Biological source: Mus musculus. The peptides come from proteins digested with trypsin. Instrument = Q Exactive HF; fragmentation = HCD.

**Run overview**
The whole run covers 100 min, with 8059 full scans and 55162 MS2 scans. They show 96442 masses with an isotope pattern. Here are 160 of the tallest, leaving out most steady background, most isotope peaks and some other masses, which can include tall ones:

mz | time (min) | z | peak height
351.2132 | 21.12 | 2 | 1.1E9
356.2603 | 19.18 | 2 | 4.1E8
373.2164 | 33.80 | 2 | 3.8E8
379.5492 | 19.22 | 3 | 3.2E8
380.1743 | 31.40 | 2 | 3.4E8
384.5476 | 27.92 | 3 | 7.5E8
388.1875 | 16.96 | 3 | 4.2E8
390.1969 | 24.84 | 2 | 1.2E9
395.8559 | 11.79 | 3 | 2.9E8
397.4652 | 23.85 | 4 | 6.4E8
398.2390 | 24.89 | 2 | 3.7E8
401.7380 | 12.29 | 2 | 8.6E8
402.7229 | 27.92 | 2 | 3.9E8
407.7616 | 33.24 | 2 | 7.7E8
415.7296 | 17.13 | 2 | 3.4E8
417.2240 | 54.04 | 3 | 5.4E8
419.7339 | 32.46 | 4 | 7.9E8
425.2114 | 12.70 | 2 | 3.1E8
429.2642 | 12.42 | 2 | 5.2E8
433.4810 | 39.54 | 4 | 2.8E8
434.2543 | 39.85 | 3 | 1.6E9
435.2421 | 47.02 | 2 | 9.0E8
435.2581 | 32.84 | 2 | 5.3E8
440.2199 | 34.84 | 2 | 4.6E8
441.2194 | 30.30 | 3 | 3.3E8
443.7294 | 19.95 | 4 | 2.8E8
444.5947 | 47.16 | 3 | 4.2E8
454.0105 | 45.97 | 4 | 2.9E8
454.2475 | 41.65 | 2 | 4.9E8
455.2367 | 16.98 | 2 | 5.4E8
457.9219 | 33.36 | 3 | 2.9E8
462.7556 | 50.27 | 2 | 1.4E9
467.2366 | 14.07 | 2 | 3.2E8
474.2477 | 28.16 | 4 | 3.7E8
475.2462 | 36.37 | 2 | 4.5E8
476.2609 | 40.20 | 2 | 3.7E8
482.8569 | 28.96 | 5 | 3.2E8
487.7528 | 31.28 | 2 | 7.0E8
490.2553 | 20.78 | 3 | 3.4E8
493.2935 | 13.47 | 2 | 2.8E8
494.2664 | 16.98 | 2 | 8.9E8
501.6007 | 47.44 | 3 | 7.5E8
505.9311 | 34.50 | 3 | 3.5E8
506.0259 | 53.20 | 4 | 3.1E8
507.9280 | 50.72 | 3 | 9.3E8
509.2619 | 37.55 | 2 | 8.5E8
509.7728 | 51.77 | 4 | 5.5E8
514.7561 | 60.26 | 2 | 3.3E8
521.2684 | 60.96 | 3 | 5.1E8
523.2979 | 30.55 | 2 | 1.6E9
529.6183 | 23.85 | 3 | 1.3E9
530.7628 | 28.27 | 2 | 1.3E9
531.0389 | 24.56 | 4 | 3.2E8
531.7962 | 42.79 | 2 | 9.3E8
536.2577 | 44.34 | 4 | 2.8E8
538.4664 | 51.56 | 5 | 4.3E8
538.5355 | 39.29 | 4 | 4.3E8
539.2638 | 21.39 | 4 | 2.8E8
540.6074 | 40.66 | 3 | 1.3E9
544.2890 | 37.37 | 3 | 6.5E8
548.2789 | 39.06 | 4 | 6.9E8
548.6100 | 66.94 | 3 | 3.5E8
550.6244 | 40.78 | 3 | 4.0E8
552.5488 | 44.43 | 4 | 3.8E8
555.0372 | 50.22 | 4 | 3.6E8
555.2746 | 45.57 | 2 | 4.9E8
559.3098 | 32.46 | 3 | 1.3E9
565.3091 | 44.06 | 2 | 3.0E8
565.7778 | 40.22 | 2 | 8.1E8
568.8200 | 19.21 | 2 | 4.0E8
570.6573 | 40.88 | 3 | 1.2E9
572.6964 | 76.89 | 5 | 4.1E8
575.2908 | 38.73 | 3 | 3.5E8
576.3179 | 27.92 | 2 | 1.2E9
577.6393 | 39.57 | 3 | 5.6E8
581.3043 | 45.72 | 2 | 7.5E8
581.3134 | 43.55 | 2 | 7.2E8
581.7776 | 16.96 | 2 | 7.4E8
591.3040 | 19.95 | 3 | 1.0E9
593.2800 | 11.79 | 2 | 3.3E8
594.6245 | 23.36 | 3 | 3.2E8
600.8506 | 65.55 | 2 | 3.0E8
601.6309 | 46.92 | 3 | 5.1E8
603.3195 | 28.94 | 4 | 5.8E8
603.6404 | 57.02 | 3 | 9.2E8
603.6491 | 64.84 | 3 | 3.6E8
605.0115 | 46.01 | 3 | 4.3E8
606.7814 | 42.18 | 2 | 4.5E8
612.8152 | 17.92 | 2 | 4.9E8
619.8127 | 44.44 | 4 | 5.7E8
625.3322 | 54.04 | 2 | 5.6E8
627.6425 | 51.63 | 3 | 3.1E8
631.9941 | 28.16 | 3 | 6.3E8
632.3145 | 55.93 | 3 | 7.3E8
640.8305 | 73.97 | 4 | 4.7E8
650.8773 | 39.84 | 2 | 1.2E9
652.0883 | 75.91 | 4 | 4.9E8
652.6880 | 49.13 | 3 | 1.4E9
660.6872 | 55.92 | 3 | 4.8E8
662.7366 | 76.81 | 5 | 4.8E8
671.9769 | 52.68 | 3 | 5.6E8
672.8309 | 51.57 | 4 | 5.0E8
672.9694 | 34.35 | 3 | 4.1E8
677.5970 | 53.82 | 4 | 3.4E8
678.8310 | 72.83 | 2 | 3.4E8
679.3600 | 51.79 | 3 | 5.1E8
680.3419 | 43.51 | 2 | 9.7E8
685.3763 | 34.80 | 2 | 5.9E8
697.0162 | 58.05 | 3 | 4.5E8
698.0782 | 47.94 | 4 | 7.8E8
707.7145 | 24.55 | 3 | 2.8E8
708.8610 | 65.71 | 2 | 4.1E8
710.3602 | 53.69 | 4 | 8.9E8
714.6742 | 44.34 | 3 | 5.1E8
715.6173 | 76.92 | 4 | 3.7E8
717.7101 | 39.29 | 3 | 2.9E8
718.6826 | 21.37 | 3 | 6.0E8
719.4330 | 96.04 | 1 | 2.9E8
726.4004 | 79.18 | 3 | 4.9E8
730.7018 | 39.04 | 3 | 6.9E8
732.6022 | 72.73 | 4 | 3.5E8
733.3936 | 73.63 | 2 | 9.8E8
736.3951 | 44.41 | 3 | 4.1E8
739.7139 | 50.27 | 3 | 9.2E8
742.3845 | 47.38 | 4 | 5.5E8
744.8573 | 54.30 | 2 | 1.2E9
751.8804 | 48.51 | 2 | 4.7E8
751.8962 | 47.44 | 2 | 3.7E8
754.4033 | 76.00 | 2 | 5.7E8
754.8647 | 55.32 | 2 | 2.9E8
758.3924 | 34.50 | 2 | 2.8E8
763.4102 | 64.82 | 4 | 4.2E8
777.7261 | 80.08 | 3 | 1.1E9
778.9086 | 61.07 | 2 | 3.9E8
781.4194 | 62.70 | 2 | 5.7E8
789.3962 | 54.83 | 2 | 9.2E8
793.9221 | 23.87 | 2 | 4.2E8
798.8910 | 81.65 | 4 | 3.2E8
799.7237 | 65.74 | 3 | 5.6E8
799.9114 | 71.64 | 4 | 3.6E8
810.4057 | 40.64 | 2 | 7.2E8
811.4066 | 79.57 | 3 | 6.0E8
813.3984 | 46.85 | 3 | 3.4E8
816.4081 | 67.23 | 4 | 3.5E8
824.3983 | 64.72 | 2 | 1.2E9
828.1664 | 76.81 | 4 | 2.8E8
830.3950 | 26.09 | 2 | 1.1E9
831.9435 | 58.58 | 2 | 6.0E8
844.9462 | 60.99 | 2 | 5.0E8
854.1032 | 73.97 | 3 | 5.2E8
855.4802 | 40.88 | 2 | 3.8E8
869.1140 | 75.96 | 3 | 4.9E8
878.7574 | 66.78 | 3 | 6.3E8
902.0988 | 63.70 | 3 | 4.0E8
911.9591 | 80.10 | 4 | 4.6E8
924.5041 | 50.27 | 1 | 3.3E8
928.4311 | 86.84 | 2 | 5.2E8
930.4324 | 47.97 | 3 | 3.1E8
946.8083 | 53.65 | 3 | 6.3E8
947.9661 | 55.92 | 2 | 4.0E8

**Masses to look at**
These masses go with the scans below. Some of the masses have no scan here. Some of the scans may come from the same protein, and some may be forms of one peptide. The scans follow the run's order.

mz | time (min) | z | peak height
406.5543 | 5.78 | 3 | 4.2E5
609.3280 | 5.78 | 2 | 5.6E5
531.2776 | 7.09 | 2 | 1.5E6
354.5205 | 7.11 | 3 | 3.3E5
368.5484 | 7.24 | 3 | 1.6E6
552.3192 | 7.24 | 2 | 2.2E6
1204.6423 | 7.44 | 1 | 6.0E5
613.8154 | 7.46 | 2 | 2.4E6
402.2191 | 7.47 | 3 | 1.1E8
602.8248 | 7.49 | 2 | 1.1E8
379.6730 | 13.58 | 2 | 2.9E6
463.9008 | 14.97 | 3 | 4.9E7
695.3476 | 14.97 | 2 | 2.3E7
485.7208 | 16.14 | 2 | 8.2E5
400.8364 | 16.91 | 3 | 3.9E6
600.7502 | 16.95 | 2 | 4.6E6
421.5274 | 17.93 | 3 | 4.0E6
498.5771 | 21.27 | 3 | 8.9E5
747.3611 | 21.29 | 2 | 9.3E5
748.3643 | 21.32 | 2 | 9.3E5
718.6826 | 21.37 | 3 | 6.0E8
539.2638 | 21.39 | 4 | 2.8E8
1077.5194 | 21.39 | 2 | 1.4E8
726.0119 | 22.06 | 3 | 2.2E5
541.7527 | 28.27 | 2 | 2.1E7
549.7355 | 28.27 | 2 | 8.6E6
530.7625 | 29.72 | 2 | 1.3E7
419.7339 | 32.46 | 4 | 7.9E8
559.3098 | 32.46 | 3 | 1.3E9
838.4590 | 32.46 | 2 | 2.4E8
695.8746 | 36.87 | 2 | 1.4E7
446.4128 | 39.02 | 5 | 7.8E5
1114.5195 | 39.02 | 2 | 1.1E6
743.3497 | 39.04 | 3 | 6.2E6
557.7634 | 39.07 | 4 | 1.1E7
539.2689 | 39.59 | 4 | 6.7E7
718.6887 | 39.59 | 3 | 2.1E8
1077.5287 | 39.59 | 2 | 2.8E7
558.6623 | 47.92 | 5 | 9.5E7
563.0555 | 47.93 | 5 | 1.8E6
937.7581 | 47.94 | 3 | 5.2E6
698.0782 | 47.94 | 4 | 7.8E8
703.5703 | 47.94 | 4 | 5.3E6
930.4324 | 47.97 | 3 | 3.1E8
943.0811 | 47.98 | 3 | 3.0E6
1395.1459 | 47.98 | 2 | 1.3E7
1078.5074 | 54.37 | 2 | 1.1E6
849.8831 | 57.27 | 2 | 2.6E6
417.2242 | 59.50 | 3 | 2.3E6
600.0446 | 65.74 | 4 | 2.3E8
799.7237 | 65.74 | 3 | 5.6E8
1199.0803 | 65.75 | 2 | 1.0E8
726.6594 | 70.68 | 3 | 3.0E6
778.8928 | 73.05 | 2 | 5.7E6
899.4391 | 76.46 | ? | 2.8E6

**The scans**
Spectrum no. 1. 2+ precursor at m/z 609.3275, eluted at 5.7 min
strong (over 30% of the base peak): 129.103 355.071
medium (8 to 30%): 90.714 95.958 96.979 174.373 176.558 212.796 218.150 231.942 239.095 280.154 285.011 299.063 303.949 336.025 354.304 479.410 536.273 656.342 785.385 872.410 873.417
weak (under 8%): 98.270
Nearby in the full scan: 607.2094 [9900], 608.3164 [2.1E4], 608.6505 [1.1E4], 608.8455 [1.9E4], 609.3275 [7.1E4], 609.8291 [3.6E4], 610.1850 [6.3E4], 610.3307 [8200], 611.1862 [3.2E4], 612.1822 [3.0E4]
Peak identities:
218.150 y2 +AK
656.342 b5
785.385 b6 +E
872.410 b7 +S
536.273 b9^2 +KA
129.103 y1-H2O
873.417 b7 M+1
Candidate: RQLEEESKAK
Chance of being right: 0.99
From: Myosin-4 (Myh4, Q5SX39) (or a close relative)

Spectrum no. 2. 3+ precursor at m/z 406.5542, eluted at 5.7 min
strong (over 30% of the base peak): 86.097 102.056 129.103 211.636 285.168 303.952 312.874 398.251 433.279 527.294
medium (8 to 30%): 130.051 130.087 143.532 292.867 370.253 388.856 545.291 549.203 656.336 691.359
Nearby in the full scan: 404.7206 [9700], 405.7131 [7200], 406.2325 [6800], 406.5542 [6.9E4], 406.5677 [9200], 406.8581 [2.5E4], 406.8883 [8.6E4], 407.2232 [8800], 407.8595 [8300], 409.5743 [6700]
Peak identities:
433.279 y4
691.359 y6 +EE
285.168 b2 +RQ
398.251 b3 +L
527.294 b4 +E
656.336 b5 +E
129.103 y1-H2O
130.087 y1-NH3
545.291 y5-NH3
370.253 a3
86.097 immonium L/I
102.056 immonium E
Candidate: RQLEEESKAK
Chance of being right: 0.99
From: Myosin-4 (Myh4, Q5SX39) (or a close relative)

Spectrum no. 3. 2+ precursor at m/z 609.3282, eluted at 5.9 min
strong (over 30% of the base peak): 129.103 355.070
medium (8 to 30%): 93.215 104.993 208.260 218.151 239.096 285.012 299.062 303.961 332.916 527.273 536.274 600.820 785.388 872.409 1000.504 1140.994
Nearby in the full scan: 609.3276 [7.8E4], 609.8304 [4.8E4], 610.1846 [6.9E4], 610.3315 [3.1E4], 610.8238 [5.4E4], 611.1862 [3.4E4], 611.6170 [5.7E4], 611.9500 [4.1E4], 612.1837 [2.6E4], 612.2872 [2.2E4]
Same precursor as scan 1 and at about the same time. The peaks in common include scan 1's b7, b9^2 and y2.
Peak identities:
218.151 y2 +AK
872.409 b7
1000.504 b8 +K
536.274 b9^2 +A
129.103 y1-H2O
527.273 b9-H2O^2
Candidate: RQLEEESKAK
Chance of being right: 0.90
From: Myosin-4 (Myh4, Q5SX39) (or a close relative)

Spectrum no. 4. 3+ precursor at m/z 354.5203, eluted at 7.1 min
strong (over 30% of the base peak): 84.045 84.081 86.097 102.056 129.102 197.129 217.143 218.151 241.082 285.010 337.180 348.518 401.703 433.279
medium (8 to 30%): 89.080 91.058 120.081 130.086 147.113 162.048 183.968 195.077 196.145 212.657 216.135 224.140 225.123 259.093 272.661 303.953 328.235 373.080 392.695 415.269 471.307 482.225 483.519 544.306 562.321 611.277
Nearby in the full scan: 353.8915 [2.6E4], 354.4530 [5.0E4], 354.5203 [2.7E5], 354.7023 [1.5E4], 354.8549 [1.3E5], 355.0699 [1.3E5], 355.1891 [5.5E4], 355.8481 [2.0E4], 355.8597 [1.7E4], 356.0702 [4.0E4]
Peak identities:
147.113 y1 +K
218.151 y2 +A
433.279 y4 +SK
217.143 y4^2
562.321 y5 +E
129.102 y1-H2O
130.086 y1-NH3
328.235 y3-H2O
415.269 y4-H2O
544.306 y5-H2O
272.661 y5-H2O^2
337.180 y6-H2O^2
401.703 y7-H2O^2
224.140 b2-H2O
225.123 b2-NH3
482.225 b4-H2O
348.518 p-H2O^3
84.045 immonium E-H2O
84.081 immonium K-NH3
86.097 immonium L/I
102.056 immonium E
Candidate: QLEEESKAK
Chance of being right: 0.99
From: Myosin-4 (Myh4, Q5SX39) (or a close relative)

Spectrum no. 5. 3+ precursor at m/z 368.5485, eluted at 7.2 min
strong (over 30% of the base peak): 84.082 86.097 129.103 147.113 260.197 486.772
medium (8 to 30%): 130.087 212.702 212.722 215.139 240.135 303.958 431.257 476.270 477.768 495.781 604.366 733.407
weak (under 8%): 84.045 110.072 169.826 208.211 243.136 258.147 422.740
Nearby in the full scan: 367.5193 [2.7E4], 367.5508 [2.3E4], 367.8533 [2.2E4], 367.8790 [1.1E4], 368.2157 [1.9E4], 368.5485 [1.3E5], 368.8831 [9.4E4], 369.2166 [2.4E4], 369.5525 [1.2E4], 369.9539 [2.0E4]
Peak identities:
147.113 y1 +K
260.197 y2 +L
476.270 y4 +SE
604.366 y5 +K
733.407 y6 +E
431.257 y7^2 +K
495.781 y8^2 +E
243.136 b2 +LE
129.103 y1-H2O
130.087 y1-NH3
422.740 y7-NH3^2
486.772 y8-H2O^2
215.139 a2
240.135 internal EK-H2O
258.147 internal EK
84.045 immonium E-H2O
84.082 immonium K-NH3
86.097 immonium L/I
Candidate: LEKEKSELK
Chance of being right: 0.99
From: Myosin-4 (Myh4, Q5SX39) (or a close relative)

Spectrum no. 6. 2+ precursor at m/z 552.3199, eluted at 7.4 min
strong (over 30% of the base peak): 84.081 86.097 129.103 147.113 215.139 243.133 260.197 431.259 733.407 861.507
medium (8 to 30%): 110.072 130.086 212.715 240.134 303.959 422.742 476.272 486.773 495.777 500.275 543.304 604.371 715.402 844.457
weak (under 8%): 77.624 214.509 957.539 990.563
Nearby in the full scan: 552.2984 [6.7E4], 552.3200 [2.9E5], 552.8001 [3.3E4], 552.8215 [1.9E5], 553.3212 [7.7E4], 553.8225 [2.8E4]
Same neutral mass as scan 5, at another charge and at about the same time. Recurring here: scan 5's b2, y1, y2, y4, y5, y6, y7^2 and y8^2.
Peak identities:
147.113 y1 +K
260.197 y2 +L
476.272 y4 +SE
604.371 y5 +K
733.407 y6 +E
861.507 y7 +K
431.259 y7^2
990.563 y8 +E
495.777 y8^2
243.133 b2 +LE
500.275 b4 +KE
715.402 b6 +KS
844.457 b7 +E
957.539 b8 +L
129.103 y1-H2O
130.086 y1-NH3
422.742 y7-NH3^2
486.773 y8-H2O^2
215.139 a2
543.304 p-H2O^2
84.081 immonium K-NH3
86.097 immonium L/I
Candidate: LEKEKSELK
Chance of being right: 0.99
From: Myosin-4 (Myh4, Q5SX39) (or a close relative)

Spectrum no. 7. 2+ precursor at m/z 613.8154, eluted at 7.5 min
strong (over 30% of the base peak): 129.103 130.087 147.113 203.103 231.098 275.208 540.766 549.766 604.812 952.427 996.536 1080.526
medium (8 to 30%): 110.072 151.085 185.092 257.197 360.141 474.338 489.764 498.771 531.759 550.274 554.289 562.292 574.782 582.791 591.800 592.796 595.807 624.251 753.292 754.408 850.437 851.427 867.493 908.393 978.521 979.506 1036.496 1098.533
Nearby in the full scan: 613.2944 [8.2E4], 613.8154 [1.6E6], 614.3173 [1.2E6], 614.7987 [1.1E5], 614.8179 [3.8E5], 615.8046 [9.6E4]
Peak identities:
147.113 y1 +K
275.208 y2 +K
474.338 y4 +AK
754.408 y6 +E(+21.98)E
867.493 y7 +L
996.536 y8 +E
498.771 y8^2
231.098 b2 +TE
360.141 b3 +E
624.251 b5 +LE(+21.98)
753.292 b6 +E
952.427 b8 +AK
1080.526 b9 +K
540.766 b9^2
129.103 y1-H2O
130.087 y1-NH3
257.197 y2-H2O
978.521 y8-H2O
979.506 y8-NH3
489.764 y8-H2O^2
554.289 y9-H2O^2
531.759 b9-H2O^2
203.103 a2
604.812 p-H2O^2
Candidate: TEELEEAKKK with a sodium ion in place of a proton (+21.982 Da); the site is not settled
Chance of being right: 0.90
From: Myosin-4 (Myh4, Q5SX39) (or a close relative)

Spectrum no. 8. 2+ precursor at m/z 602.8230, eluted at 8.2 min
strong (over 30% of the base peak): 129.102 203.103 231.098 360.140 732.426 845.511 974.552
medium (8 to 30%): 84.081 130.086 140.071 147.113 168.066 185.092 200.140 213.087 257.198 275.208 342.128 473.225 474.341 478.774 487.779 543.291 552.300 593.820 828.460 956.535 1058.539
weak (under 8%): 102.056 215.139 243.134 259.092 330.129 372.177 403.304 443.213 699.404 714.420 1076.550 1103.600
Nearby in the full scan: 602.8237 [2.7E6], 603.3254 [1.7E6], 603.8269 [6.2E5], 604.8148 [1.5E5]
Compared with scan 7, this peptide measures about 21.98 Da lighter. Recurring here: that scan's b2, b3, y1, y2 and y4. Moved by the same mass, divided by the ion's charge: that scan's b9 to 1058.539, y6 to 732.426, y7 to 845.511, y8 to 974.552, y8^2 to 487.779.
Peak identities:
147.113 y1 +K
275.208 y2 +K
403.304 y3 +K
474.341 y4 +A
732.426 y6 +EE
845.511 y7 +L
974.552 y8 +E
487.779 y8^2
1103.600 y9 +E
552.300 y9^2
231.098 b2 +TE
360.140 b3 +E
473.225 b4 +L
1058.539 b9
129.102 y1-H2O
130.086 y1-NH3
257.198 y2-H2O
714.420 y6-H2O
956.535 y8-H2O
478.774 y8-H2O^2
543.291 y9-H2O^2
213.087 b2-H2O
342.128 b3-H2O
203.103 a2
593.820 p-H2O^2
200.140 internal AK
215.139 internal EL-CO
243.134 internal EL
259.092 internal EE
330.129 internal EEA
372.177 internal EEL
443.213 internal LEEA
84.081 immonium K-NH3
102.056 immonium E
Candidate: TEELEEAKKK
Chance of being right: 0.99
From: Myosin-4 (Myh4, Q5SX39) (or a close relative)

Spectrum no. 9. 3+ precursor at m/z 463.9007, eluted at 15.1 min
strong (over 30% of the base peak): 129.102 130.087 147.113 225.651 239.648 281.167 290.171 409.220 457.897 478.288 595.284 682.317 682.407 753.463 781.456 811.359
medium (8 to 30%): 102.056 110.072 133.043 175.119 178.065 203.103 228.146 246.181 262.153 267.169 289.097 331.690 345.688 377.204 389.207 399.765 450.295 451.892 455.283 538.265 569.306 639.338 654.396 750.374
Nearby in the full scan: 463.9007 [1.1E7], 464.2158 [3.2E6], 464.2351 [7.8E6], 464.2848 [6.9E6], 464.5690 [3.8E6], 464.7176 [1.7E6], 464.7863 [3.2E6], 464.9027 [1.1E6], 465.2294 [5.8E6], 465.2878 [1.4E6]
Peak identities:
175.119 y1 +R
262.153 y2 +S
409.220 y3 +F
538.265 y4 +E
595.284 y5 +G
682.317 y6 +S
811.359 y7 +E
228.146 b2 +AR
478.288 b4 +LH
239.648 b4^2
290.171 b5^2 +T
281.167 b5-H2O^2
345.688 b6-H2O^2
389.207 b7-H2O^2
450.295 a4
457.897 p-H2O^3
102.056 immonium E
110.072 immonium H
Candidate: ARLHTESGEFSR
Chance of being right: 0.99
From: Myosin-4 (Myh4, Q5SX39)

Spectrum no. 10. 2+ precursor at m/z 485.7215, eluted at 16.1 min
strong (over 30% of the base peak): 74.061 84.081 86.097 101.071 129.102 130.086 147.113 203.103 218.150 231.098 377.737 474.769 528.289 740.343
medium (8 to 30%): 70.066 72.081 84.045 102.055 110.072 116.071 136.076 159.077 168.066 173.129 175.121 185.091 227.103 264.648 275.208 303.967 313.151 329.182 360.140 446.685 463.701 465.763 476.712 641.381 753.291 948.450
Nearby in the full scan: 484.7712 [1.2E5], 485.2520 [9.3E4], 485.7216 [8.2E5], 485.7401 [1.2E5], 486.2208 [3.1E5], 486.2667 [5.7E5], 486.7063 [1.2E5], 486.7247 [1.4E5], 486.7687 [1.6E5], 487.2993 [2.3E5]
Relative to scan 7, this peptide measures about 256.19 Da lighter. The peaks in common include that scan's b2, b3, b6 and y1. Moved by the same mass: that scan's y4 to 218.150 (y2 here), y8 to 740.343 (y6 here).
Peak identities:
147.113 y1 +K
218.150 y2 +A
740.343 y6
231.098 b2 +TE
360.140 b3 +E
753.291 b6 +LE(+21.98)E
129.102 y1-H2O
130.086 y1-NH3
329.182 y3-H2O
74.061 a1
203.103 a2
476.712 p-H2O^2
84.045 immonium E-H2O
84.081 immonium K-NH3
86.097 immonium L/I
102.055 immonium E
Candidate: TEELEEAK, carrying a sodium ion in place of a proton (+21.982 Da) at an undetermined site
Chance of being right: 0.90
From: Myosin-4 (Myh4, Q5SX39) (or a close relative)

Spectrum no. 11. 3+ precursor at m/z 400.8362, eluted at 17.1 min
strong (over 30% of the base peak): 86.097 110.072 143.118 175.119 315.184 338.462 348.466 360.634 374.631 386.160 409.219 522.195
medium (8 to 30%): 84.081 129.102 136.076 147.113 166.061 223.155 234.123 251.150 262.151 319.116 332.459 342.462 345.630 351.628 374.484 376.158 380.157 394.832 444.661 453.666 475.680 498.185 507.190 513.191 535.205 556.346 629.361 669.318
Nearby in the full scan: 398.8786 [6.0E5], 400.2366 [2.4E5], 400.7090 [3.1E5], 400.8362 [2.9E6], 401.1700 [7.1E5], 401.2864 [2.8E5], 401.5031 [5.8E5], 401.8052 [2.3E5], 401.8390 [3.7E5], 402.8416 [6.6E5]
Compared with scan 9, the neutral mass is about 189.19 Da lighter. Shared peaks include that scan's y1, y2 and y3.
Peak identities:
175.119 y1 +R
262.151 y2 +S
409.219 y3 +F
360.634 y6^2 +SGE(+37.95)
475.680 y8^2 +TE
251.150 b2 +LH
351.628 y6-H2O^2
535.205 y9-H2O^2
223.155 a2
394.832 p-H2O^3
86.097 immonium L/I
110.072 immonium H
Candidate: LHTESGEFSR, carrying a calcium ion in place of two protons (+37.947 Da) at an undetermined site
Chance of being right: 0.90
From: Myosin-4 (Myh4, Q5SX39)

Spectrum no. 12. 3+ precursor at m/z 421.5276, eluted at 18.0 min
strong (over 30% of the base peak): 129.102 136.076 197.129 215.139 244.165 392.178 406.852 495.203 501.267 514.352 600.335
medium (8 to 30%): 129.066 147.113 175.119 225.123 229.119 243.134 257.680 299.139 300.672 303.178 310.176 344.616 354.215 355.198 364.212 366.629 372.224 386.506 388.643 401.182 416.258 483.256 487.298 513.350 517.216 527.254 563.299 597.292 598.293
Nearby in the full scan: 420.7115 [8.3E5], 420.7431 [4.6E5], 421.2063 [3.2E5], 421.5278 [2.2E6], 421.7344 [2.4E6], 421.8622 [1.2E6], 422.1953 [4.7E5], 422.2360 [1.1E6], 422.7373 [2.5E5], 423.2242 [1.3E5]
Peak identities:
175.119 y1 +R
303.178 y2 +Q
416.258 y3 +I
487.298 y4 +A
517.216 y8^2
388.643 b6^2
136.076 immonium Y
Candidate: TKYETDAIQR with a calcium ion in place of two protons (+37.947 Da) (unlocalised)
Chance of being right: 0.65
Also possible: something unlisted (confidence 0.35)
From: Myosin-4 (Myh4, Q5SX39) (or a close relative), if the peptide is right

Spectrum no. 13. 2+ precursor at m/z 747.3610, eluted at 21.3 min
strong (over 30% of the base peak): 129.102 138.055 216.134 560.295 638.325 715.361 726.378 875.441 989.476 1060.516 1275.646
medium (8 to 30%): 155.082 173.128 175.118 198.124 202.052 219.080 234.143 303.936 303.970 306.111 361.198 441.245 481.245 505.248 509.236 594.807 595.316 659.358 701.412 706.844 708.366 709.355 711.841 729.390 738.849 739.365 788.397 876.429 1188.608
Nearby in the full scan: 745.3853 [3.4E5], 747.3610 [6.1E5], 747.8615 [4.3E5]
Peak identities:
175.118 y1 +R
361.198 y2 +W
560.295 y4 +AQ
659.358 y5 +V
788.397 y6 +E
875.441 y7 +S
989.476 y8 +N
1060.516 y9 +A
1188.608 y10 +K
594.807 y10^2
1275.646 y11 +S
638.325 y11^2
711.841 y12^2 +M(+15.99)
219.080 b2 +AM(+15.99)
306.111 b3 +S
505.248 b5 +KA
155.082 b2-CH4SO
441.245 b5-CH4SO
715.361 p-CH4SO^2
738.849 p-NH3^2
198.124 internal SK-H2O
216.134 internal SK
Candidate: AM(+15.99)SKANSEVAQWR
Chance of being right: 0.99
From: Myosin-4 (Myh4, Q5SX39) (or a close relative)

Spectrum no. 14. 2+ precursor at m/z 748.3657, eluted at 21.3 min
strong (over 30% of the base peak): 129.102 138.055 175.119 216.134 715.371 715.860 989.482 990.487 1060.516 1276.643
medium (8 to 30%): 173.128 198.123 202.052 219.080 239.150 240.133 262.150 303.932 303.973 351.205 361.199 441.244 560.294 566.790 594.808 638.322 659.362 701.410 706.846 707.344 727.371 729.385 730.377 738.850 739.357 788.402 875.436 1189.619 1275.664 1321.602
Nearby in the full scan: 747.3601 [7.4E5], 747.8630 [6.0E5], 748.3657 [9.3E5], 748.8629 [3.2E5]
Peak identities:
175.119 y1 +R
361.199 y2 +W
560.294 y4 +AQ
659.362 y5 +V
788.402 y6 +E
875.436 y7 +S
989.482 y8 +N
1060.516 y9 +A
594.808 y10^2 +K
638.322 y11^2 +S
219.080 b2 +AM(+15.99)
441.244 b5-CH4SO
738.850 p-NH3^2
739.357 p-NH3^2 M+1
990.487 y8 M+1
Candidate: AM(+15.99)SKANSEVAQWR via the M+2 peak
Chance of being right: 0.99
From: Myosin-4 (Myh4, Q5SX39) (or a close relative)

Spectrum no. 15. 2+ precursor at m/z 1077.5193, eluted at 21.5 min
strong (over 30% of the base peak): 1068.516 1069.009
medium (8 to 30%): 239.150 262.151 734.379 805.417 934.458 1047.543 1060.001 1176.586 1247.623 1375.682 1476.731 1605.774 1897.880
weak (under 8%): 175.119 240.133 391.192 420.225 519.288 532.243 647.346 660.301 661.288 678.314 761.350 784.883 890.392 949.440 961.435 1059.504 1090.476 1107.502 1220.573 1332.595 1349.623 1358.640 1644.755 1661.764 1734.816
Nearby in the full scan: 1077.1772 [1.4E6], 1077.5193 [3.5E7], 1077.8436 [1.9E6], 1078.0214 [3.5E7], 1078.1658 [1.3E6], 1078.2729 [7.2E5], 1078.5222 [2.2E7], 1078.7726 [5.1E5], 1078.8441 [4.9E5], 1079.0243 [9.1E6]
Peak identities:
175.119 y1 +R
262.151 y2 +S
391.192 y3 +E
519.288 y4 +K
647.346 y5 +Q
734.379 y6 +S
805.417 y7 +A
934.458 y8 +E
1047.543 y9 +L
1176.586 y10 +E
1247.623 y11 +A
1375.682 y12 +Q
1476.731 y13 +T
1605.774 y14 +E
1734.816 y15 +E
1897.880 y16 +Y
949.440 y16^2
420.225 b3 +QKY
678.314 b5 +EE
1107.502 b9
1220.573 b10 +L
1349.623 b11 +E
239.150 b2-H2O
240.133 b2-NH3
532.243 b4-NH3
660.301 b5-H2O
661.288 b5-NH3
761.350 b6-H2O
890.392 b7-NH3
961.435 b8-NH3
1090.476 b9-NH3
1332.595 b11-NH3
1068.516 p-H2O^2
1069.009 p-NH3^2
Candidate: QKYEETQAELEASQKESR
Chance of being right: 0.99
From: Myosin-4 (Myh4, Q5SX39)

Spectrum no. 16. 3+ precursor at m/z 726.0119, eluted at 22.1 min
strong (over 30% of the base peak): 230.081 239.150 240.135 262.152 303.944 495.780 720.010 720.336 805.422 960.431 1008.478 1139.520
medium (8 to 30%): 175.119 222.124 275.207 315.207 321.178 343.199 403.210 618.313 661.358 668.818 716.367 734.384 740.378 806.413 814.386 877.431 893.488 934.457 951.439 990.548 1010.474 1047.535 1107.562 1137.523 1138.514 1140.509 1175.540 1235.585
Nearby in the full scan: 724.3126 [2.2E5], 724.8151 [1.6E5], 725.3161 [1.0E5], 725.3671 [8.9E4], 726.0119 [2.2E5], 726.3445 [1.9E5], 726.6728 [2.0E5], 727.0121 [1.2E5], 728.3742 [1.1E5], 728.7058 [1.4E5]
Peak identities:
175.119 y1 +R
262.152 y2 +S
734.384 y6
805.422 y7 +A
403.210 y7^2
934.457 y8 +E
1047.535 y9 +L
814.386 y14^2
960.431 y16^2 +YE
716.367 y6-H2O
951.439 y16-H2O^2
239.150 b2-H2O
240.135 b2-NH3
720.010 p-H2O^3
720.336 p-NH3^3
Candidate: QKYEETQAELEASQKESR and a sodium ion in place of a proton (+21.982 Da), position not fixed by the fragments
Chance of being right: 0.40
Also possible: something unlisted (confidence 0.60)
From: Myosin-4 (Myh4, Q5SX39), if the peptide is right

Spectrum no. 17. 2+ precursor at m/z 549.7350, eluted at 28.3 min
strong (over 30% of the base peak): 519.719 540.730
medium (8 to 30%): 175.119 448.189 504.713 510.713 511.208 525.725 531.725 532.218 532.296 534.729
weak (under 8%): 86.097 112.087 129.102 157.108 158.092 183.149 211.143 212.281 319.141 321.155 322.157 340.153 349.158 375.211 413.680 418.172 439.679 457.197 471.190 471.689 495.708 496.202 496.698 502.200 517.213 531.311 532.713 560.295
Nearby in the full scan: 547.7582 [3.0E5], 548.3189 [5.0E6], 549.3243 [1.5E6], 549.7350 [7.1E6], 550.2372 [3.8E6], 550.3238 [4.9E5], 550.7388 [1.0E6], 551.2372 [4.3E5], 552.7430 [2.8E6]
Peak identities:
175.119 y1 +R
560.295 y4 +AQW
413.680 y6^2 +E(+37.95)V
457.197 y7^2 +S
157.108 y1-H2O
448.189 y7-H2O^2
158.092 a2
540.730 p-H2O^2
112.087 immonium R-NH3
Candidate: ANSEVAQWR and a calcium ion in place of two protons (+37.947 Da), position not fixed by the fragments
Chance of being right: 0.40
Also possible: something unlisted (confidence 0.60)
From: Myosin-4 (Myh4, Q5SX39) (or a close relative), if the peptide is right

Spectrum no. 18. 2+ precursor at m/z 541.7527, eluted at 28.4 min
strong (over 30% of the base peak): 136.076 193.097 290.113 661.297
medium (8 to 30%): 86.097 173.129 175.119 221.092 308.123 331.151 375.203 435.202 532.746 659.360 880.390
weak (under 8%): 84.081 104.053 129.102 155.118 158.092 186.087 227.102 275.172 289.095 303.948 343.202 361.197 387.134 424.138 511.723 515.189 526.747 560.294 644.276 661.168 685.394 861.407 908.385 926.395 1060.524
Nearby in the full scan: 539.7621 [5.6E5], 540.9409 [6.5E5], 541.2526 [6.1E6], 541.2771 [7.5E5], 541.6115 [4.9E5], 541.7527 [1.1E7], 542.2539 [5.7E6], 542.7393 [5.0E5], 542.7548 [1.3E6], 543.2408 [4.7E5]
Relative to scan 13, this peptide measures about 411.22 Da lighter. Recurring here: scan 13's y1, y2, y4 and y5.
Peak identities:
175.119 y1 +R
361.197 y2 +W
560.294 y4 +AQ
659.360 y5 +V
186.087 b2 +AN
424.138 b4 +SE(+21.98)
908.385 b8
880.390 y7-NH3
158.092 a2
532.746 p-H2O^2
Candidate: ANSEVAQWR + a sodium ion in place of a proton (+21.982 Da) (site open)
Chance of being right: 0.85
Also possible: something unlisted (confidence 0.15)
From: Myosin-4 (Myh4, Q5SX39) (or a close relative)
Probably mixed in: GYSIPEC(+57.02)QK [z=2] - b2 221.092, y2 275.172, b3 308.123, y3 435.202, y5 661.297, y7 861.407

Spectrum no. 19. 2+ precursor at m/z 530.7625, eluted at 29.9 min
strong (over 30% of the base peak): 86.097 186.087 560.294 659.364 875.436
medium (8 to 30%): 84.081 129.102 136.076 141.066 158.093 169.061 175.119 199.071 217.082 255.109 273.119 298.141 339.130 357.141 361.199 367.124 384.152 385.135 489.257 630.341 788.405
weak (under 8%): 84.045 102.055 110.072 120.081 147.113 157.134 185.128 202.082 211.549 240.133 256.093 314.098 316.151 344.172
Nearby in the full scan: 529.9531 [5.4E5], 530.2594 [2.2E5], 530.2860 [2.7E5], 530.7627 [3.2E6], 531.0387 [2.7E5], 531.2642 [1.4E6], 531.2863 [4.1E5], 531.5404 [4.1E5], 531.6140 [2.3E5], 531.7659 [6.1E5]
Compared with scan 18, this peptide measures about 21.98 Da lighter. Recurring here: that scan's b2, y1, y2, y4 and y5.
Peak identities:
175.119 y1 +R
361.199 y2 +W
489.257 y3 +Q
560.294 y4 +A
659.364 y5 +V
788.405 y6 +E
875.436 y7 +S
186.087 b2 +AN
273.119 b3 +S
344.172 y2-NH3
169.061 b2-NH3
255.109 b3-H2O
256.093 b3-NH3
384.152 b4-H2O
385.135 b4-NH3
158.093 a2
199.071 internal SE-H2O
202.082 internal NS
217.082 internal SE
298.141 internal SEV-H2O
316.151 internal SEV
84.045 immonium E-H2O
102.055 immonium E
Candidate: ANSEVAQWR
Chance of being right: 0.99
From: Myosin-4 (Myh4, Q5SX39) (or a close relative)

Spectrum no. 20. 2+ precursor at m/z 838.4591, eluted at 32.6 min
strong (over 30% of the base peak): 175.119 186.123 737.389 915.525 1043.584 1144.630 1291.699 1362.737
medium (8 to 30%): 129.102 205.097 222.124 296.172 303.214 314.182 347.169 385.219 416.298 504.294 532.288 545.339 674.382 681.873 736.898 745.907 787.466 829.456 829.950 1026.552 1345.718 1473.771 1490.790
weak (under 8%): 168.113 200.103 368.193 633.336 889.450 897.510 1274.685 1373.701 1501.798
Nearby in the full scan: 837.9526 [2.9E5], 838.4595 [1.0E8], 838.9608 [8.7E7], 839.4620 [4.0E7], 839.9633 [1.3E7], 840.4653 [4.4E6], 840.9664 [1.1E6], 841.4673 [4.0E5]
Peak identities:
175.119 y1 +R
303.214 y2 +K
416.298 y3 +L
545.339 y4 +E
674.382 y5 +E
787.466 y6 +I
915.525 y7 +Q
1043.584 y8 +Q
1144.630 y9 +T
1291.699 y10 +F
1362.737 y11 +A
681.873 y11^2
1490.790 y12 +Q
745.907 y12^2
186.123 b2 +GK
314.182 b3 +Q
385.219 b4 +A
532.288 b5 +F
633.336 b6 +T
889.450 b8 +QQ
1373.701 b12
1501.798 b13 +K
897.510 y7-H2O
1026.552 y8-NH3
1345.718 y11-NH3
1473.771 y12-NH3
736.898 y12-H2O^2
737.389 y12-NH3^2
168.113 b2-H2O
296.172 b3-H2O
368.193 b4-NH3
504.294 a5
829.456 p-H2O^2
829.950 p-NH3^2
200.103 internal QA
347.169 internal QAF
Candidate: GKQAFTQQIEELKR
Chance of being right: 0.99
From: Myosin-4 (Myh4, Q5SX39) (or a close relative)

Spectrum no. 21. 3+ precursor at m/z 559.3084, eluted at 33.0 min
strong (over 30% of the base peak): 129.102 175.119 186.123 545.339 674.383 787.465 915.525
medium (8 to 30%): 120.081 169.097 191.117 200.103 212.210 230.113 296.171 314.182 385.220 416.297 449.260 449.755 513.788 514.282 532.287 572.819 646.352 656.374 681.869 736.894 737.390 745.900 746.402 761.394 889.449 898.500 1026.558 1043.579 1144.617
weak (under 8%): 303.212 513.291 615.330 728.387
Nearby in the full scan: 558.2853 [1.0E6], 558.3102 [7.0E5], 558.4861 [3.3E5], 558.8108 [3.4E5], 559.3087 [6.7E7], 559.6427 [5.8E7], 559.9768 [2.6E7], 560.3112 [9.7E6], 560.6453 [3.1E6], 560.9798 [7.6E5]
The same neutral mass as scan 20, in a different charge state and at about the same time. Recurring here: that scan's y3, y4, y5, y6, y7, y8, y11^2 and y12^2.
Peak identities:
175.119 y1 +R
303.212 y2 +K
416.297 y3 +L
545.339 y4 +E
674.383 y5 +E
787.465 y6 +I
915.525 y7 +Q
1043.579 y8 +Q
572.819 y9^2 +T
646.352 y10^2 +F
681.869 y11^2 +A
745.900 y12^2 +Q
186.123 b2 +GK
314.182 b3 +Q
385.220 b4 +A
532.287 b5 +F
761.394 b7 +TQ
889.449 b8 +Q
656.374 y5-H2O
898.500 y7-NH3
449.260 y7-H2O^2
449.755 y7-NH3^2
1026.558 y8-NH3
513.291 y8-H2O^2
736.894 y12-H2O^2
737.390 y12-NH3^2
169.097 b2-NH3
296.171 b3-H2O
200.103 internal QA
230.113 internal TQ
120.081 immonium F
746.402 y12^2 M+1
Candidate: GKQAFTQQIEELKR
Chance of being right: 0.99
From: Myosin-4 (Myh4, Q5SX39) (or a close relative)

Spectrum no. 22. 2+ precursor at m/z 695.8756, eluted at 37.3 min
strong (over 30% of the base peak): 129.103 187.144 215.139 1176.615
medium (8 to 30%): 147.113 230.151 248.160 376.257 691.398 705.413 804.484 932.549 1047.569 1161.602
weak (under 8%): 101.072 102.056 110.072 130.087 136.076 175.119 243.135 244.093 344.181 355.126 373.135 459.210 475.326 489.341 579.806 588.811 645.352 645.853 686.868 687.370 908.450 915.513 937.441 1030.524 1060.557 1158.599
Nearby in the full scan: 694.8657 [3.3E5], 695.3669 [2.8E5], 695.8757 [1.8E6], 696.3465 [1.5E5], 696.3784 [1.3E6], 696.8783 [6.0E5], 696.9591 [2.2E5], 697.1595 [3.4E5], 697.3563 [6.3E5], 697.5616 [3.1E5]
Peak identities:
147.113 y1 +K
248.160 y2 +T
376.257 y3 +K
475.326 y4 +V
691.398 y6 +SE
804.484 y7 +L
932.549 y8 +Q
1047.569 y9 +D
1176.615 y10 +E
588.811 y10^2
645.352 y11^2 +L
215.139 b2 +TL
344.181 b3 +E
459.210 b4 +D
129.103 y1-H2O
130.087 y1-NH3
230.151 y2-H2O
915.513 y8-NH3
1158.599 y10-H2O
579.806 y10-H2O^2
187.144 a2
686.868 p-H2O^2
687.370 p-NH3^2
243.135 internal LE
244.093 internal DQ
355.126 internal EDQ-H2O
373.135 internal EDQ
101.072 immonium Q
102.056 immonium E
645.853 y11^2 M+1
Candidate: TLEDQLSEVKTK
Chance of being right: 0.50
Also possible: TLEDQVSELKTK (confidence 0.45)
More than one sequence is compatible with the scan.
From: Myosin-4 (Myh4, Q5SX39), if the peptide is right

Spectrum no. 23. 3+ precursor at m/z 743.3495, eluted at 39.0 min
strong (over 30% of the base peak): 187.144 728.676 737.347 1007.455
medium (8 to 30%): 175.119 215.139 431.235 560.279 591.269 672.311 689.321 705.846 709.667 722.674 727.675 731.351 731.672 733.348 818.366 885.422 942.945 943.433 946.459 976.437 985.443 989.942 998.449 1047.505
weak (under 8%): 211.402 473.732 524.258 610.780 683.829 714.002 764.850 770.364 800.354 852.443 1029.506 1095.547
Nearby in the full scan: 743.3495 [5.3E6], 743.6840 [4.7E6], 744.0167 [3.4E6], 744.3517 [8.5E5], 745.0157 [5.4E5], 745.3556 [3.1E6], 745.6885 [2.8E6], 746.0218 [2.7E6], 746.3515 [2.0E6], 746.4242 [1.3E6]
Peak identities:
175.119 y1 +R
431.235 y3 +QQ
560.279 y4 +E
689.321 y5 +E
818.366 y6 +E
946.459 y7 +K
473.732 y7^2
1047.505 y8 +T
524.258 y8^2
764.850 y12^2
885.422 y14^2 +QL
1007.455 y16^2 +ED
709.667 y17^3 +L
215.139 b2 +TL
591.269 b10^2
705.846 b12^2 +TK
770.364 b13^2 +E
800.354 y6-H2O
998.449 y16-H2O^2
187.144 a2
737.347 p-H2O^3
Candidate: TLEDQLSEVKTKEEEQQR, carrying a calcium ion in place of two protons (+37.947 Da) at an undetermined site
Chance of being right: 0.90
From: Myosin-4 (Myh4, Q5SX39)

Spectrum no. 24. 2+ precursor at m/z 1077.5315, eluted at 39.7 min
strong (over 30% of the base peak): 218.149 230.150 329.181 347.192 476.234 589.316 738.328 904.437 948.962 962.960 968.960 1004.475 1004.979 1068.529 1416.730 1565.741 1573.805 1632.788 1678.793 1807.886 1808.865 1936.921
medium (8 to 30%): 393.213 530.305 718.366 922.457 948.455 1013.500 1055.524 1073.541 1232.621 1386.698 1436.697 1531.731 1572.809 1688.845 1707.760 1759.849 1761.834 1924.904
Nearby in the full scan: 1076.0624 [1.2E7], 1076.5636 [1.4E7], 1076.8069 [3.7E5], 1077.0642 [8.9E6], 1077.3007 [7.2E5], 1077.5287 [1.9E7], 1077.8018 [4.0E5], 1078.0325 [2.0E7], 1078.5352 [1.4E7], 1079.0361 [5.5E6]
Peak identities:
218.149 y2 +AK
347.192 y3 +E
476.234 y4 +E
589.316 y5 +L
718.366 y6 +E
948.455 y8 +TE
1232.621 y10 +QR
1416.730 y12 +AI
1632.788 y14 +TD
1761.834 y15 +E
1924.904 y16 +Y
962.960 y16^2
230.150 b2 +TK
393.213 b3 +Y
738.328 b6 +ETD
922.457 b8 +AI
1436.697 b12
1565.741 b13 +E
1807.886 b15 +LE
904.437 b15^2
1936.921 b16 +E
968.960 b16^2
1004.475 b17^2 +A
329.181 y3-H2O
1068.529 p-H2O^2
1004.979 b17^2 M+1
Candidate: TKYETDAIQRTEELEEAK
Chance of being right: 0.99
From: Myosin-4 (Myh4, Q5SX39) (or a close relative)

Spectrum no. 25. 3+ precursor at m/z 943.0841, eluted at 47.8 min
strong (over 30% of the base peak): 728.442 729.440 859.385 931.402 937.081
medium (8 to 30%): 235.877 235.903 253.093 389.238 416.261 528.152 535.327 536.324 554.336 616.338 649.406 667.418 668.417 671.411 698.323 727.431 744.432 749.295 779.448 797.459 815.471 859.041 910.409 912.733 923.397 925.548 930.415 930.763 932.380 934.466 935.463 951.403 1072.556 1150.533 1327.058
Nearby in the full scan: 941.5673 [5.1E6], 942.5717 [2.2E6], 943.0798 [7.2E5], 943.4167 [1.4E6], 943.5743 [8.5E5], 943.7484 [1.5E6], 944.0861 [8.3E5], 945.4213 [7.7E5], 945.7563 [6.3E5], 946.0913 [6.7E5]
Peak identities:
416.261 y3 +LQR
616.338 y5 +AE
744.432 y6 +K
815.471 y7 +A
1072.556 y9 +QE
1150.533 y18^2
253.093 b2 +HD
528.152 b4 +C(+57.02)D
910.409 b7 +LLR
749.295 b11^2
1327.058 b21^2
797.459 y7-H2O
937.081 p-H2O^3
Candidate: HDC(+57.02)DLLREQYEEEQEAKAELQR + a potassium ion in place of a proton (+37.956 Da) (site open)
Chance of being right: 0.40
Also possible: something unlisted (confidence 0.60)
From: Myosin-4 (Myh4, Q5SX39) (or a close relative), if the peptide is right

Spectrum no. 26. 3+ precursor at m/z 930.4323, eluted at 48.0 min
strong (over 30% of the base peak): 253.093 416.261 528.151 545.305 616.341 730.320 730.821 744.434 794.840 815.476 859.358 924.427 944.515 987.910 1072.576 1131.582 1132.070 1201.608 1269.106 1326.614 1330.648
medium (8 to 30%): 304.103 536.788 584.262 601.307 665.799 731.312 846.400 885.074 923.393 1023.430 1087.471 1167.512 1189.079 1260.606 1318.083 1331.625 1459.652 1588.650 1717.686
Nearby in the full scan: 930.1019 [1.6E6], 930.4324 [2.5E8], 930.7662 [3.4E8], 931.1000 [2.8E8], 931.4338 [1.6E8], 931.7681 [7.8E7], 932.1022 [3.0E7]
Peak identities:
416.261 y3 +LQR
545.305 y4 +E
616.341 y5 +A
744.434 y6 +K
815.476 y7 +A
944.515 y8 +E
1072.576 y9 +Q
536.788 y9^2
1201.608 y10 +E
601.307 y10^2
1330.648 y11 +E
1131.582 y18^2
1189.079 y19^2 +D
1269.106 y20^2 +C(+57.02)
846.400 y20^3
1326.614 y21^2 +D
253.093 b2 +HD
528.151 b4 +C(+57.02)D
1167.512 b9
584.262 b9^2
665.799 b10^2 +Y
1459.652 b11 +E
730.320 b11^2
1588.650 b12 +E
794.840 b12^2
1717.686 b13 +E
859.358 b13^2
923.393 b14^2 +Q
987.910 b15^2 +E
1023.430 b16^2 +A
1087.471 b17^2 +K
1260.606 y20-NH3^2
1318.083 y21-NH3^2
924.427 p-H2O^3
730.821 b11^2 M+1
Candidate: HDC(+57.02)DLLREQYEEEQEAKAELQR
Chance of being right: 0.99
From: Myosin-4 (Myh4, Q5SX39) (or a close relative)

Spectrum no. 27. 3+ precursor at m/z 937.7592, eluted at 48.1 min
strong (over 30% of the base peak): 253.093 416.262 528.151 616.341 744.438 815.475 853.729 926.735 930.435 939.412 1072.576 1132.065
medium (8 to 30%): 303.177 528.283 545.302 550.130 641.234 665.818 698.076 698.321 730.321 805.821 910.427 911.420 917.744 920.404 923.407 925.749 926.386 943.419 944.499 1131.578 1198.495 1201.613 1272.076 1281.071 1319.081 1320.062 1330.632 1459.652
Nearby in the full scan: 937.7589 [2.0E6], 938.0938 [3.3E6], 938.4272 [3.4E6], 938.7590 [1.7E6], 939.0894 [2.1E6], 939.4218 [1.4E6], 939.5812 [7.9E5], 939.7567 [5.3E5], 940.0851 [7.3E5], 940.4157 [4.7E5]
Compared with scan 26, this peptide measures about 21.98 Da heavier. The peaks in common include that scan's b11^2, y3, y4, y5, y6, y7, y9 and y10. Moved by the same mass, divided by the ion's charge: scan 26's b12^2 to 805.821, y20^3 to 853.729.
Peak identities:
303.177 y2 +QR
416.262 y3 +L
545.302 y4 +E
616.341 y5 +A
744.438 y6 +K
815.475 y7 +A
1072.576 y9 +QE
1201.613 y10 +E
853.729 y20^3
253.093 b2 +HD
528.151 b4 +C(+57.02)D
641.234 b5 +L
910.427 b7 +LR
730.321 b11^2
805.821 b12^2 +E(+21.98)
1198.495 b19^2
1319.081 b21^2 +LQ
528.283 y4-NH3
Candidate: HDC(+57.02)DLLREQYEEEQEAKAELQR, carrying a sodium ion in place of a proton (+21.982 Da) at an undetermined site
Chance of being right: 0.90
From: Myosin-4 (Myh4, Q5SX39) (or a close relative)

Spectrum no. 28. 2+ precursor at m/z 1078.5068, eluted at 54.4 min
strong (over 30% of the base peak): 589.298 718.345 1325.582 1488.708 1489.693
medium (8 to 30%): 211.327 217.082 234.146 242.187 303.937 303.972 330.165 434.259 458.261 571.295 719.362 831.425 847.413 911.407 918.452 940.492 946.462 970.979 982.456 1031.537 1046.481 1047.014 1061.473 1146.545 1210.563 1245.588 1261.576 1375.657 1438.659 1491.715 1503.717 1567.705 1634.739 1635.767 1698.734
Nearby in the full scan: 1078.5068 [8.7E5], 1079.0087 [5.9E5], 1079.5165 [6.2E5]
Peak identities:
234.146 y2 +SK
434.259 y4 +TV
911.407 y8
982.456 y9 +A
1210.563 y11 +DL
1325.582 y12 +D
1438.659 y13 +I
1567.705 y14 +E
1698.734 y15 +M
217.082 b2 +SE
330.165 b3 +L
458.261 b4 +K
589.298 b5 +M
718.345 b6 +E
831.425 b7 +I
946.462 b8 +D
1061.473 b9 +D
1245.588 b11 +LA
847.413 y8-CH4SO
1031.537 y10-CH4SO
1503.717 y14-CH4SO
571.295 b5-H2O
918.452 a8
242.187 internal LK
Candidate: SELKMEIDDLASNM(+15.99)ETVSK
Chance of being right: 0.99
From: Myosin-4 (Myh4, Q5SX39)

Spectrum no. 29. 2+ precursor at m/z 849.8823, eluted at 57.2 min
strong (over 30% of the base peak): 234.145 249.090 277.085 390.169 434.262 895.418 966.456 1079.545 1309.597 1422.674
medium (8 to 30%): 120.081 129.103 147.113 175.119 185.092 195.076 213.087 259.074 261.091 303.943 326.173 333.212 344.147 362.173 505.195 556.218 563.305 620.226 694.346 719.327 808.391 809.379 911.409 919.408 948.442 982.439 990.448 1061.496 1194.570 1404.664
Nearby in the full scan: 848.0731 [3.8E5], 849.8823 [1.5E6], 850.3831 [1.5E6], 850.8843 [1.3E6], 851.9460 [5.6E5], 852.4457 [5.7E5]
Peak identities:
147.113 y1 +K
234.145 y2 +S
333.212 y3 +V
434.262 y4 +T
563.305 y5 +E
694.346 y6 +M
808.391 y7 +N
895.418 y8 +S
966.456 y9 +A
1079.545 y10 +L
1194.570 y11 +D
1309.597 y12 +D
1422.674 y13 +I
277.085 b2 +M(+15.99)E
390.169 b3 +I
505.195 b4 +D
620.226 b5 +D
129.103 y1-H2O
948.442 y9-H2O
1404.664 y13-H2O
213.087 b2-CH4SO
259.074 b2-H2O
326.173 b3-CH4SO
249.090 a2
362.173 a3
261.091 internal ME
344.147 internal IDD
Candidate: M(+15.99)EIDDLASNMETVSK
Chance of being right: 0.99
From: Myosin-4 (Myh4, Q5SX39)

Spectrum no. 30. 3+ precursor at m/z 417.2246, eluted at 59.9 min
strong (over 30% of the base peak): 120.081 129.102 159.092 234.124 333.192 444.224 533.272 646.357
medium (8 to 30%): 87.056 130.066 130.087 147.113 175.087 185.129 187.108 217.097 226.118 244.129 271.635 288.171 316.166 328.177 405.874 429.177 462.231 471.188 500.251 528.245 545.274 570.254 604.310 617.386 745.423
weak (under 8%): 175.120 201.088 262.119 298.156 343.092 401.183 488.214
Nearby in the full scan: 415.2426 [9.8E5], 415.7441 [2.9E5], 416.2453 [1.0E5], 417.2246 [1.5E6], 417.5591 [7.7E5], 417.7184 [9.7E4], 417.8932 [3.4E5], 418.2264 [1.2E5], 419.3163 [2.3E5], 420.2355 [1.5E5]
Peak identities:
147.113 y1 +K
333.192 y2 +W
462.231 y3 +E
533.272 y4 +A
646.357 y5 +L
745.423 y6 +V
262.119 b2 +NF
604.310 b5 +DKV
129.102 y1-H2O
130.087 y1-NH3
316.166 y2-NH3
444.224 y3-H2O
488.214 b4-NH3
87.056 a1
234.124 a2
185.129 internal LA
201.088 internal AE
244.129 internal DK
500.251 internal LAEW
120.081 immonium F
159.092 immonium W
Candidate: NFDKVLAEWK
Chance of being right: 0.99
From: Myosin-4 (Myh4, Q5SX39) (or a close relative)

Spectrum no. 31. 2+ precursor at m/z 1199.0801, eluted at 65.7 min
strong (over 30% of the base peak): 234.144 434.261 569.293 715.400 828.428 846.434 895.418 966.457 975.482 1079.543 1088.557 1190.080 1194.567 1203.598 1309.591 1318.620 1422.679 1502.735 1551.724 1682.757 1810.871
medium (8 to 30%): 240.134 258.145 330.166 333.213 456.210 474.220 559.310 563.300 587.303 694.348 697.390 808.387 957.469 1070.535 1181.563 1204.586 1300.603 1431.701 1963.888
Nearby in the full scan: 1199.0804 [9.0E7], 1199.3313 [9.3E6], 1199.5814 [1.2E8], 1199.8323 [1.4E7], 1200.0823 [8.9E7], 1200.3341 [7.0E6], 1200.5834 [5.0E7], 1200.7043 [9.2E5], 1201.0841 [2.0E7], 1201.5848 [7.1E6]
Relative to scan 29, the neutral mass is about 698.40 Da heavier. The peaks in common include that scan's y6, y7, y8, y9, y10, y11, y12 and y13. Shifted by that mass: scan 29's b2 to 975.482 (b8 here), b3 to 1088.557 (b9 here), b4 to 1203.598 (b10 here), b5 to 1318.620 (b11 here).
Peak identities:
234.144 y2 +SK
333.213 y3 +V
434.261 y4 +T
563.300 y5 +E
694.348 y6 +M
808.387 y7 +N
895.418 y8 +S
966.457 y9 +A
1079.543 y10 +L
1194.567 y11 +D
1309.591 y12 +D
1422.679 y13 +I
1551.724 y14 +E
1682.757 y15 +M
1810.871 y16 +K
258.145 b2 +EK
474.220 b4 +SE
587.303 b5 +L
715.400 b6 +K
846.434 b7 +M
975.482 b8 +E
1088.557 b9 +I
1203.598 b10 +D
1318.620 b11 +D
1431.701 b12 +L
1502.735 b13 +A
1963.888 b17
240.134 b2-H2O
456.210 b4-H2O
569.293 b5-H2O
697.390 b6-H2O
828.428 b7-H2O
957.469 b8-H2O
1300.603 b11-H2O
559.310 a5
1190.080 p-H2O^2
330.166 internal SEL
Candidate: EKSELKMEIDDLASNMETVSK
Chance of being right: 0.99
From: Myosin-4 (Myh4, Q5SX39)

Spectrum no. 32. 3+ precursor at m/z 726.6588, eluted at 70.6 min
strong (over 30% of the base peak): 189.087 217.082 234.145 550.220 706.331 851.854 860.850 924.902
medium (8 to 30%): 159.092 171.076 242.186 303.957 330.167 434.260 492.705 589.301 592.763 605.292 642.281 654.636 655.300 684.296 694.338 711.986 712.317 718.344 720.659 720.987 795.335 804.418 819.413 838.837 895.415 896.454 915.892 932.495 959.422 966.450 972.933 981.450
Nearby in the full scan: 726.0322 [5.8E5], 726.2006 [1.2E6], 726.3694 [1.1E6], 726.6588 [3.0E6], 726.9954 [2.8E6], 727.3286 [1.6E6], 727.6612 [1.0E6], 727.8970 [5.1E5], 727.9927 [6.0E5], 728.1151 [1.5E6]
Peak identities: none made
Candidate: no peptide assigned

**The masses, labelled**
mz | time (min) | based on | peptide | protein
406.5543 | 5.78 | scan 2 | RQLEEESKAK | Myh4 (or a close relative)
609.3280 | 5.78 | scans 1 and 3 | RQLEEESKAK | Myh4 (or a close relative)
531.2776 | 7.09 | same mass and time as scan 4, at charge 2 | QLEEESKAK | Myh4 (or a close relative)
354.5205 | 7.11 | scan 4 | QLEEESKAK | Myh4 (or a close relative)
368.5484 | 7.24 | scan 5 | LEKEKSELK | Myh4 (or a close relative)
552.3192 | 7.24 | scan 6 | LEKEKSELK | Myh4 (or a close relative)
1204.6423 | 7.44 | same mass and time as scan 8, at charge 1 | TEELEEAKKK | Myh4 (or a close relative)
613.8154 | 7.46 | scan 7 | TEELEEAKKK with a sodium ion in place of a proton (+21.982 Da); the site is not settled | Myh4 (or a close relative)
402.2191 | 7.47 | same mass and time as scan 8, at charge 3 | TEELEEAKKK | Myh4 (or a close relative)
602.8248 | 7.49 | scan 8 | TEELEEAKKK | Myh4 (or a close relative)
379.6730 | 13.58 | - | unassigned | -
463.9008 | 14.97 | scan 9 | ARLHTESGEFSR | Myh4
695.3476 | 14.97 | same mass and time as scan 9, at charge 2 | ARLHTESGEFSR | Myh4
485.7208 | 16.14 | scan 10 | TEELEEAK + a sodium ion in place of a proton (+21.982 Da) (site open) | Myh4 (or a close relative)
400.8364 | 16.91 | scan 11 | LHTESGEFSR plus a calcium ion in place of two protons (+37.947 Da), site not determined | Myh4
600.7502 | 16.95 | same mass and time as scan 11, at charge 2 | LHTESGEFSR plus a calcium ion in place of two protons (+37.947 Da), site not determined | Myh4
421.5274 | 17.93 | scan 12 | TKYETDAIQR with a calcium ion in place of two protons (+37.947 Da) (unlocalised) (uncertain) | Myh4 (or a close relative), if the peptide is right
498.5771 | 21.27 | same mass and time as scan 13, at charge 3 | AM(+15.99)SKANSEVAQWR | Myh4 (or a close relative)
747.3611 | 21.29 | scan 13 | AM(+15.99)SKANSEVAQWR | Myh4 (or a close relative)
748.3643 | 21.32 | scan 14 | AM(+15.99)SKANSEVAQWR via the M+2 peak | Myh4 (or a close relative)
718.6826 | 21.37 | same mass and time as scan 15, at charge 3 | QKYEETQAELEASQKESR | Myh4
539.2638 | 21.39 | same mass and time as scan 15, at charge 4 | QKYEETQAELEASQKESR | Myh4
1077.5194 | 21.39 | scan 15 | QKYEETQAELEASQKESR | Myh4
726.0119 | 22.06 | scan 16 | QKYEETQAELEASQKESR with a sodium ion in place of a proton (+21.982 Da); the site is not settled (only a guess) | Myh4, if the peptide is right
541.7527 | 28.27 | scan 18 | ANSEVAQWR and a sodium ion in place of a proton (+21.982 Da), position not fixed by the fragments | Myh4 (or a close relative)
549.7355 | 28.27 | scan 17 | ANSEVAQWR and a calcium ion in place of two protons (+37.947 Da), position not fixed by the fragments (only a guess) | Myh4 (or a close relative), if the peptide is right
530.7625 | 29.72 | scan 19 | ANSEVAQWR | Myh4 (or a close relative)
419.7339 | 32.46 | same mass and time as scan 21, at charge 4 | GKQAFTQQIEELKR | Myh4 (or a close relative)
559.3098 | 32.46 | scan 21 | GKQAFTQQIEELKR | Myh4 (or a close relative)
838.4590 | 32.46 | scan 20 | GKQAFTQQIEELKR | Myh4 (or a close relative)
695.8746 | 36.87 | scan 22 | TLEDQLSEVKTK (uncertain) | Myh4, if the peptide is right
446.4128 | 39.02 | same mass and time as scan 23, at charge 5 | TLEDQLSEVKTKEEEQQR with a calcium ion in place of two protons (+37.947 Da); the site is not settled | Myh4
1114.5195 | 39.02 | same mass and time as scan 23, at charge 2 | TLEDQLSEVKTKEEEQQR, carrying a calcium ion in place of two protons (+37.947 Da) at an undetermined site | Myh4
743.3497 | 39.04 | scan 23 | TLEDQLSEVKTKEEEQQR with a calcium ion in place of two protons (+37.947 Da); the site is not settled | Myh4
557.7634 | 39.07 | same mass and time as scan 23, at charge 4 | TLEDQLSEVKTKEEEQQR with a calcium ion in place of two protons (+37.947 Da); the site is not settled | Myh4
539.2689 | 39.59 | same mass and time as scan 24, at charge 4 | TKYETDAIQRTEELEEAK | Myh4 (or a close relative)
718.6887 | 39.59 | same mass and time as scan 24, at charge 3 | TKYETDAIQRTEELEEAK | Myh4 (or a close relative)
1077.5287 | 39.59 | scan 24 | TKYETDAIQRTEELEEAK | Myh4 (or a close relative)
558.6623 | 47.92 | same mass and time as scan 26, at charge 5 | HDC(+57.02)DLLREQYEEEQEAKAELQR | Myh4 (or a close relative)
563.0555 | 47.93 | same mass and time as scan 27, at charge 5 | HDC(+57.02)DLLREQYEEEQEAKAELQR + a sodium ion in place of a proton (+21.982 Da) (site open) | Myh4 (or a close relative)
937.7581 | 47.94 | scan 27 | HDC(+57.02)DLLREQYEEEQEAKAELQR and a sodium ion in place of a proton (+21.982 Da), position not fixed by the fragments | Myh4 (or a close relative)
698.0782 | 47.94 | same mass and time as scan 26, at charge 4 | HDC(+57.02)DLLREQYEEEQEAKAELQR | Myh4 (or a close relative)
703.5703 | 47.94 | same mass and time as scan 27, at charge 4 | HDC(+57.02)DLLREQYEEEQEAKAELQR plus a sodium ion in place of a proton (+21.982 Da), site not determined | Myh4 (or a close relative)
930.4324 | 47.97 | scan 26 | HDC(+57.02)DLLREQYEEEQEAKAELQR | Myh4 (or a close relative)
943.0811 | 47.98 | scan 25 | HDC(+57.02)DLLREQYEEEQEAKAELQR, carrying a potassium ion in place of a proton (+37.956 Da) at an undetermined site (only a guess) | Myh4 (or a close relative), if the peptide is right
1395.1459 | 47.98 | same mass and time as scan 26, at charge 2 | HDC(+57.02)DLLREQYEEEQEAKAELQR | Myh4 (or a close relative)
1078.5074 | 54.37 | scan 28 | SELKMEIDDLASNM(+15.99)ETVSK | Myh4
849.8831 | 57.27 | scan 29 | M(+15.99)EIDDLASNMETVSK | Myh4
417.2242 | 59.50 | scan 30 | NFDKVLAEWK | Myh4 (or a close relative)
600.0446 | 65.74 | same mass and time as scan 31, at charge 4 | EKSELKMEIDDLASNMETVSK | Myh4
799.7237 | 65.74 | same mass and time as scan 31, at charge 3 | EKSELKMEIDDLASNMETVSK | Myh4
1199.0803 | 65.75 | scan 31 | EKSELKMEIDDLASNMETVSK | Myh4
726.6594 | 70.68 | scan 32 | unassigned | -
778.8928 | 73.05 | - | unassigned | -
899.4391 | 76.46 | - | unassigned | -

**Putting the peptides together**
- Scans 1, 2, 3, 4, 5, 6, 7, 8, 9, 10, 11, 13, 14, 15, 18, 19, 20, 21, 23, 24, 26, 27, 28, 29, 30 and 31: 18 peptides of Myosin-4 (Myh4, Q5SX39). These scans cover residues 1221-1244, 1255-1272, 1282-1293, 1308-1330, 1342-1396 and 1452-1479 of its 1939 residues. 11 of the peptides could also come from a close relative. Scans 12, 16, 17, 22 and 25 may belong here too.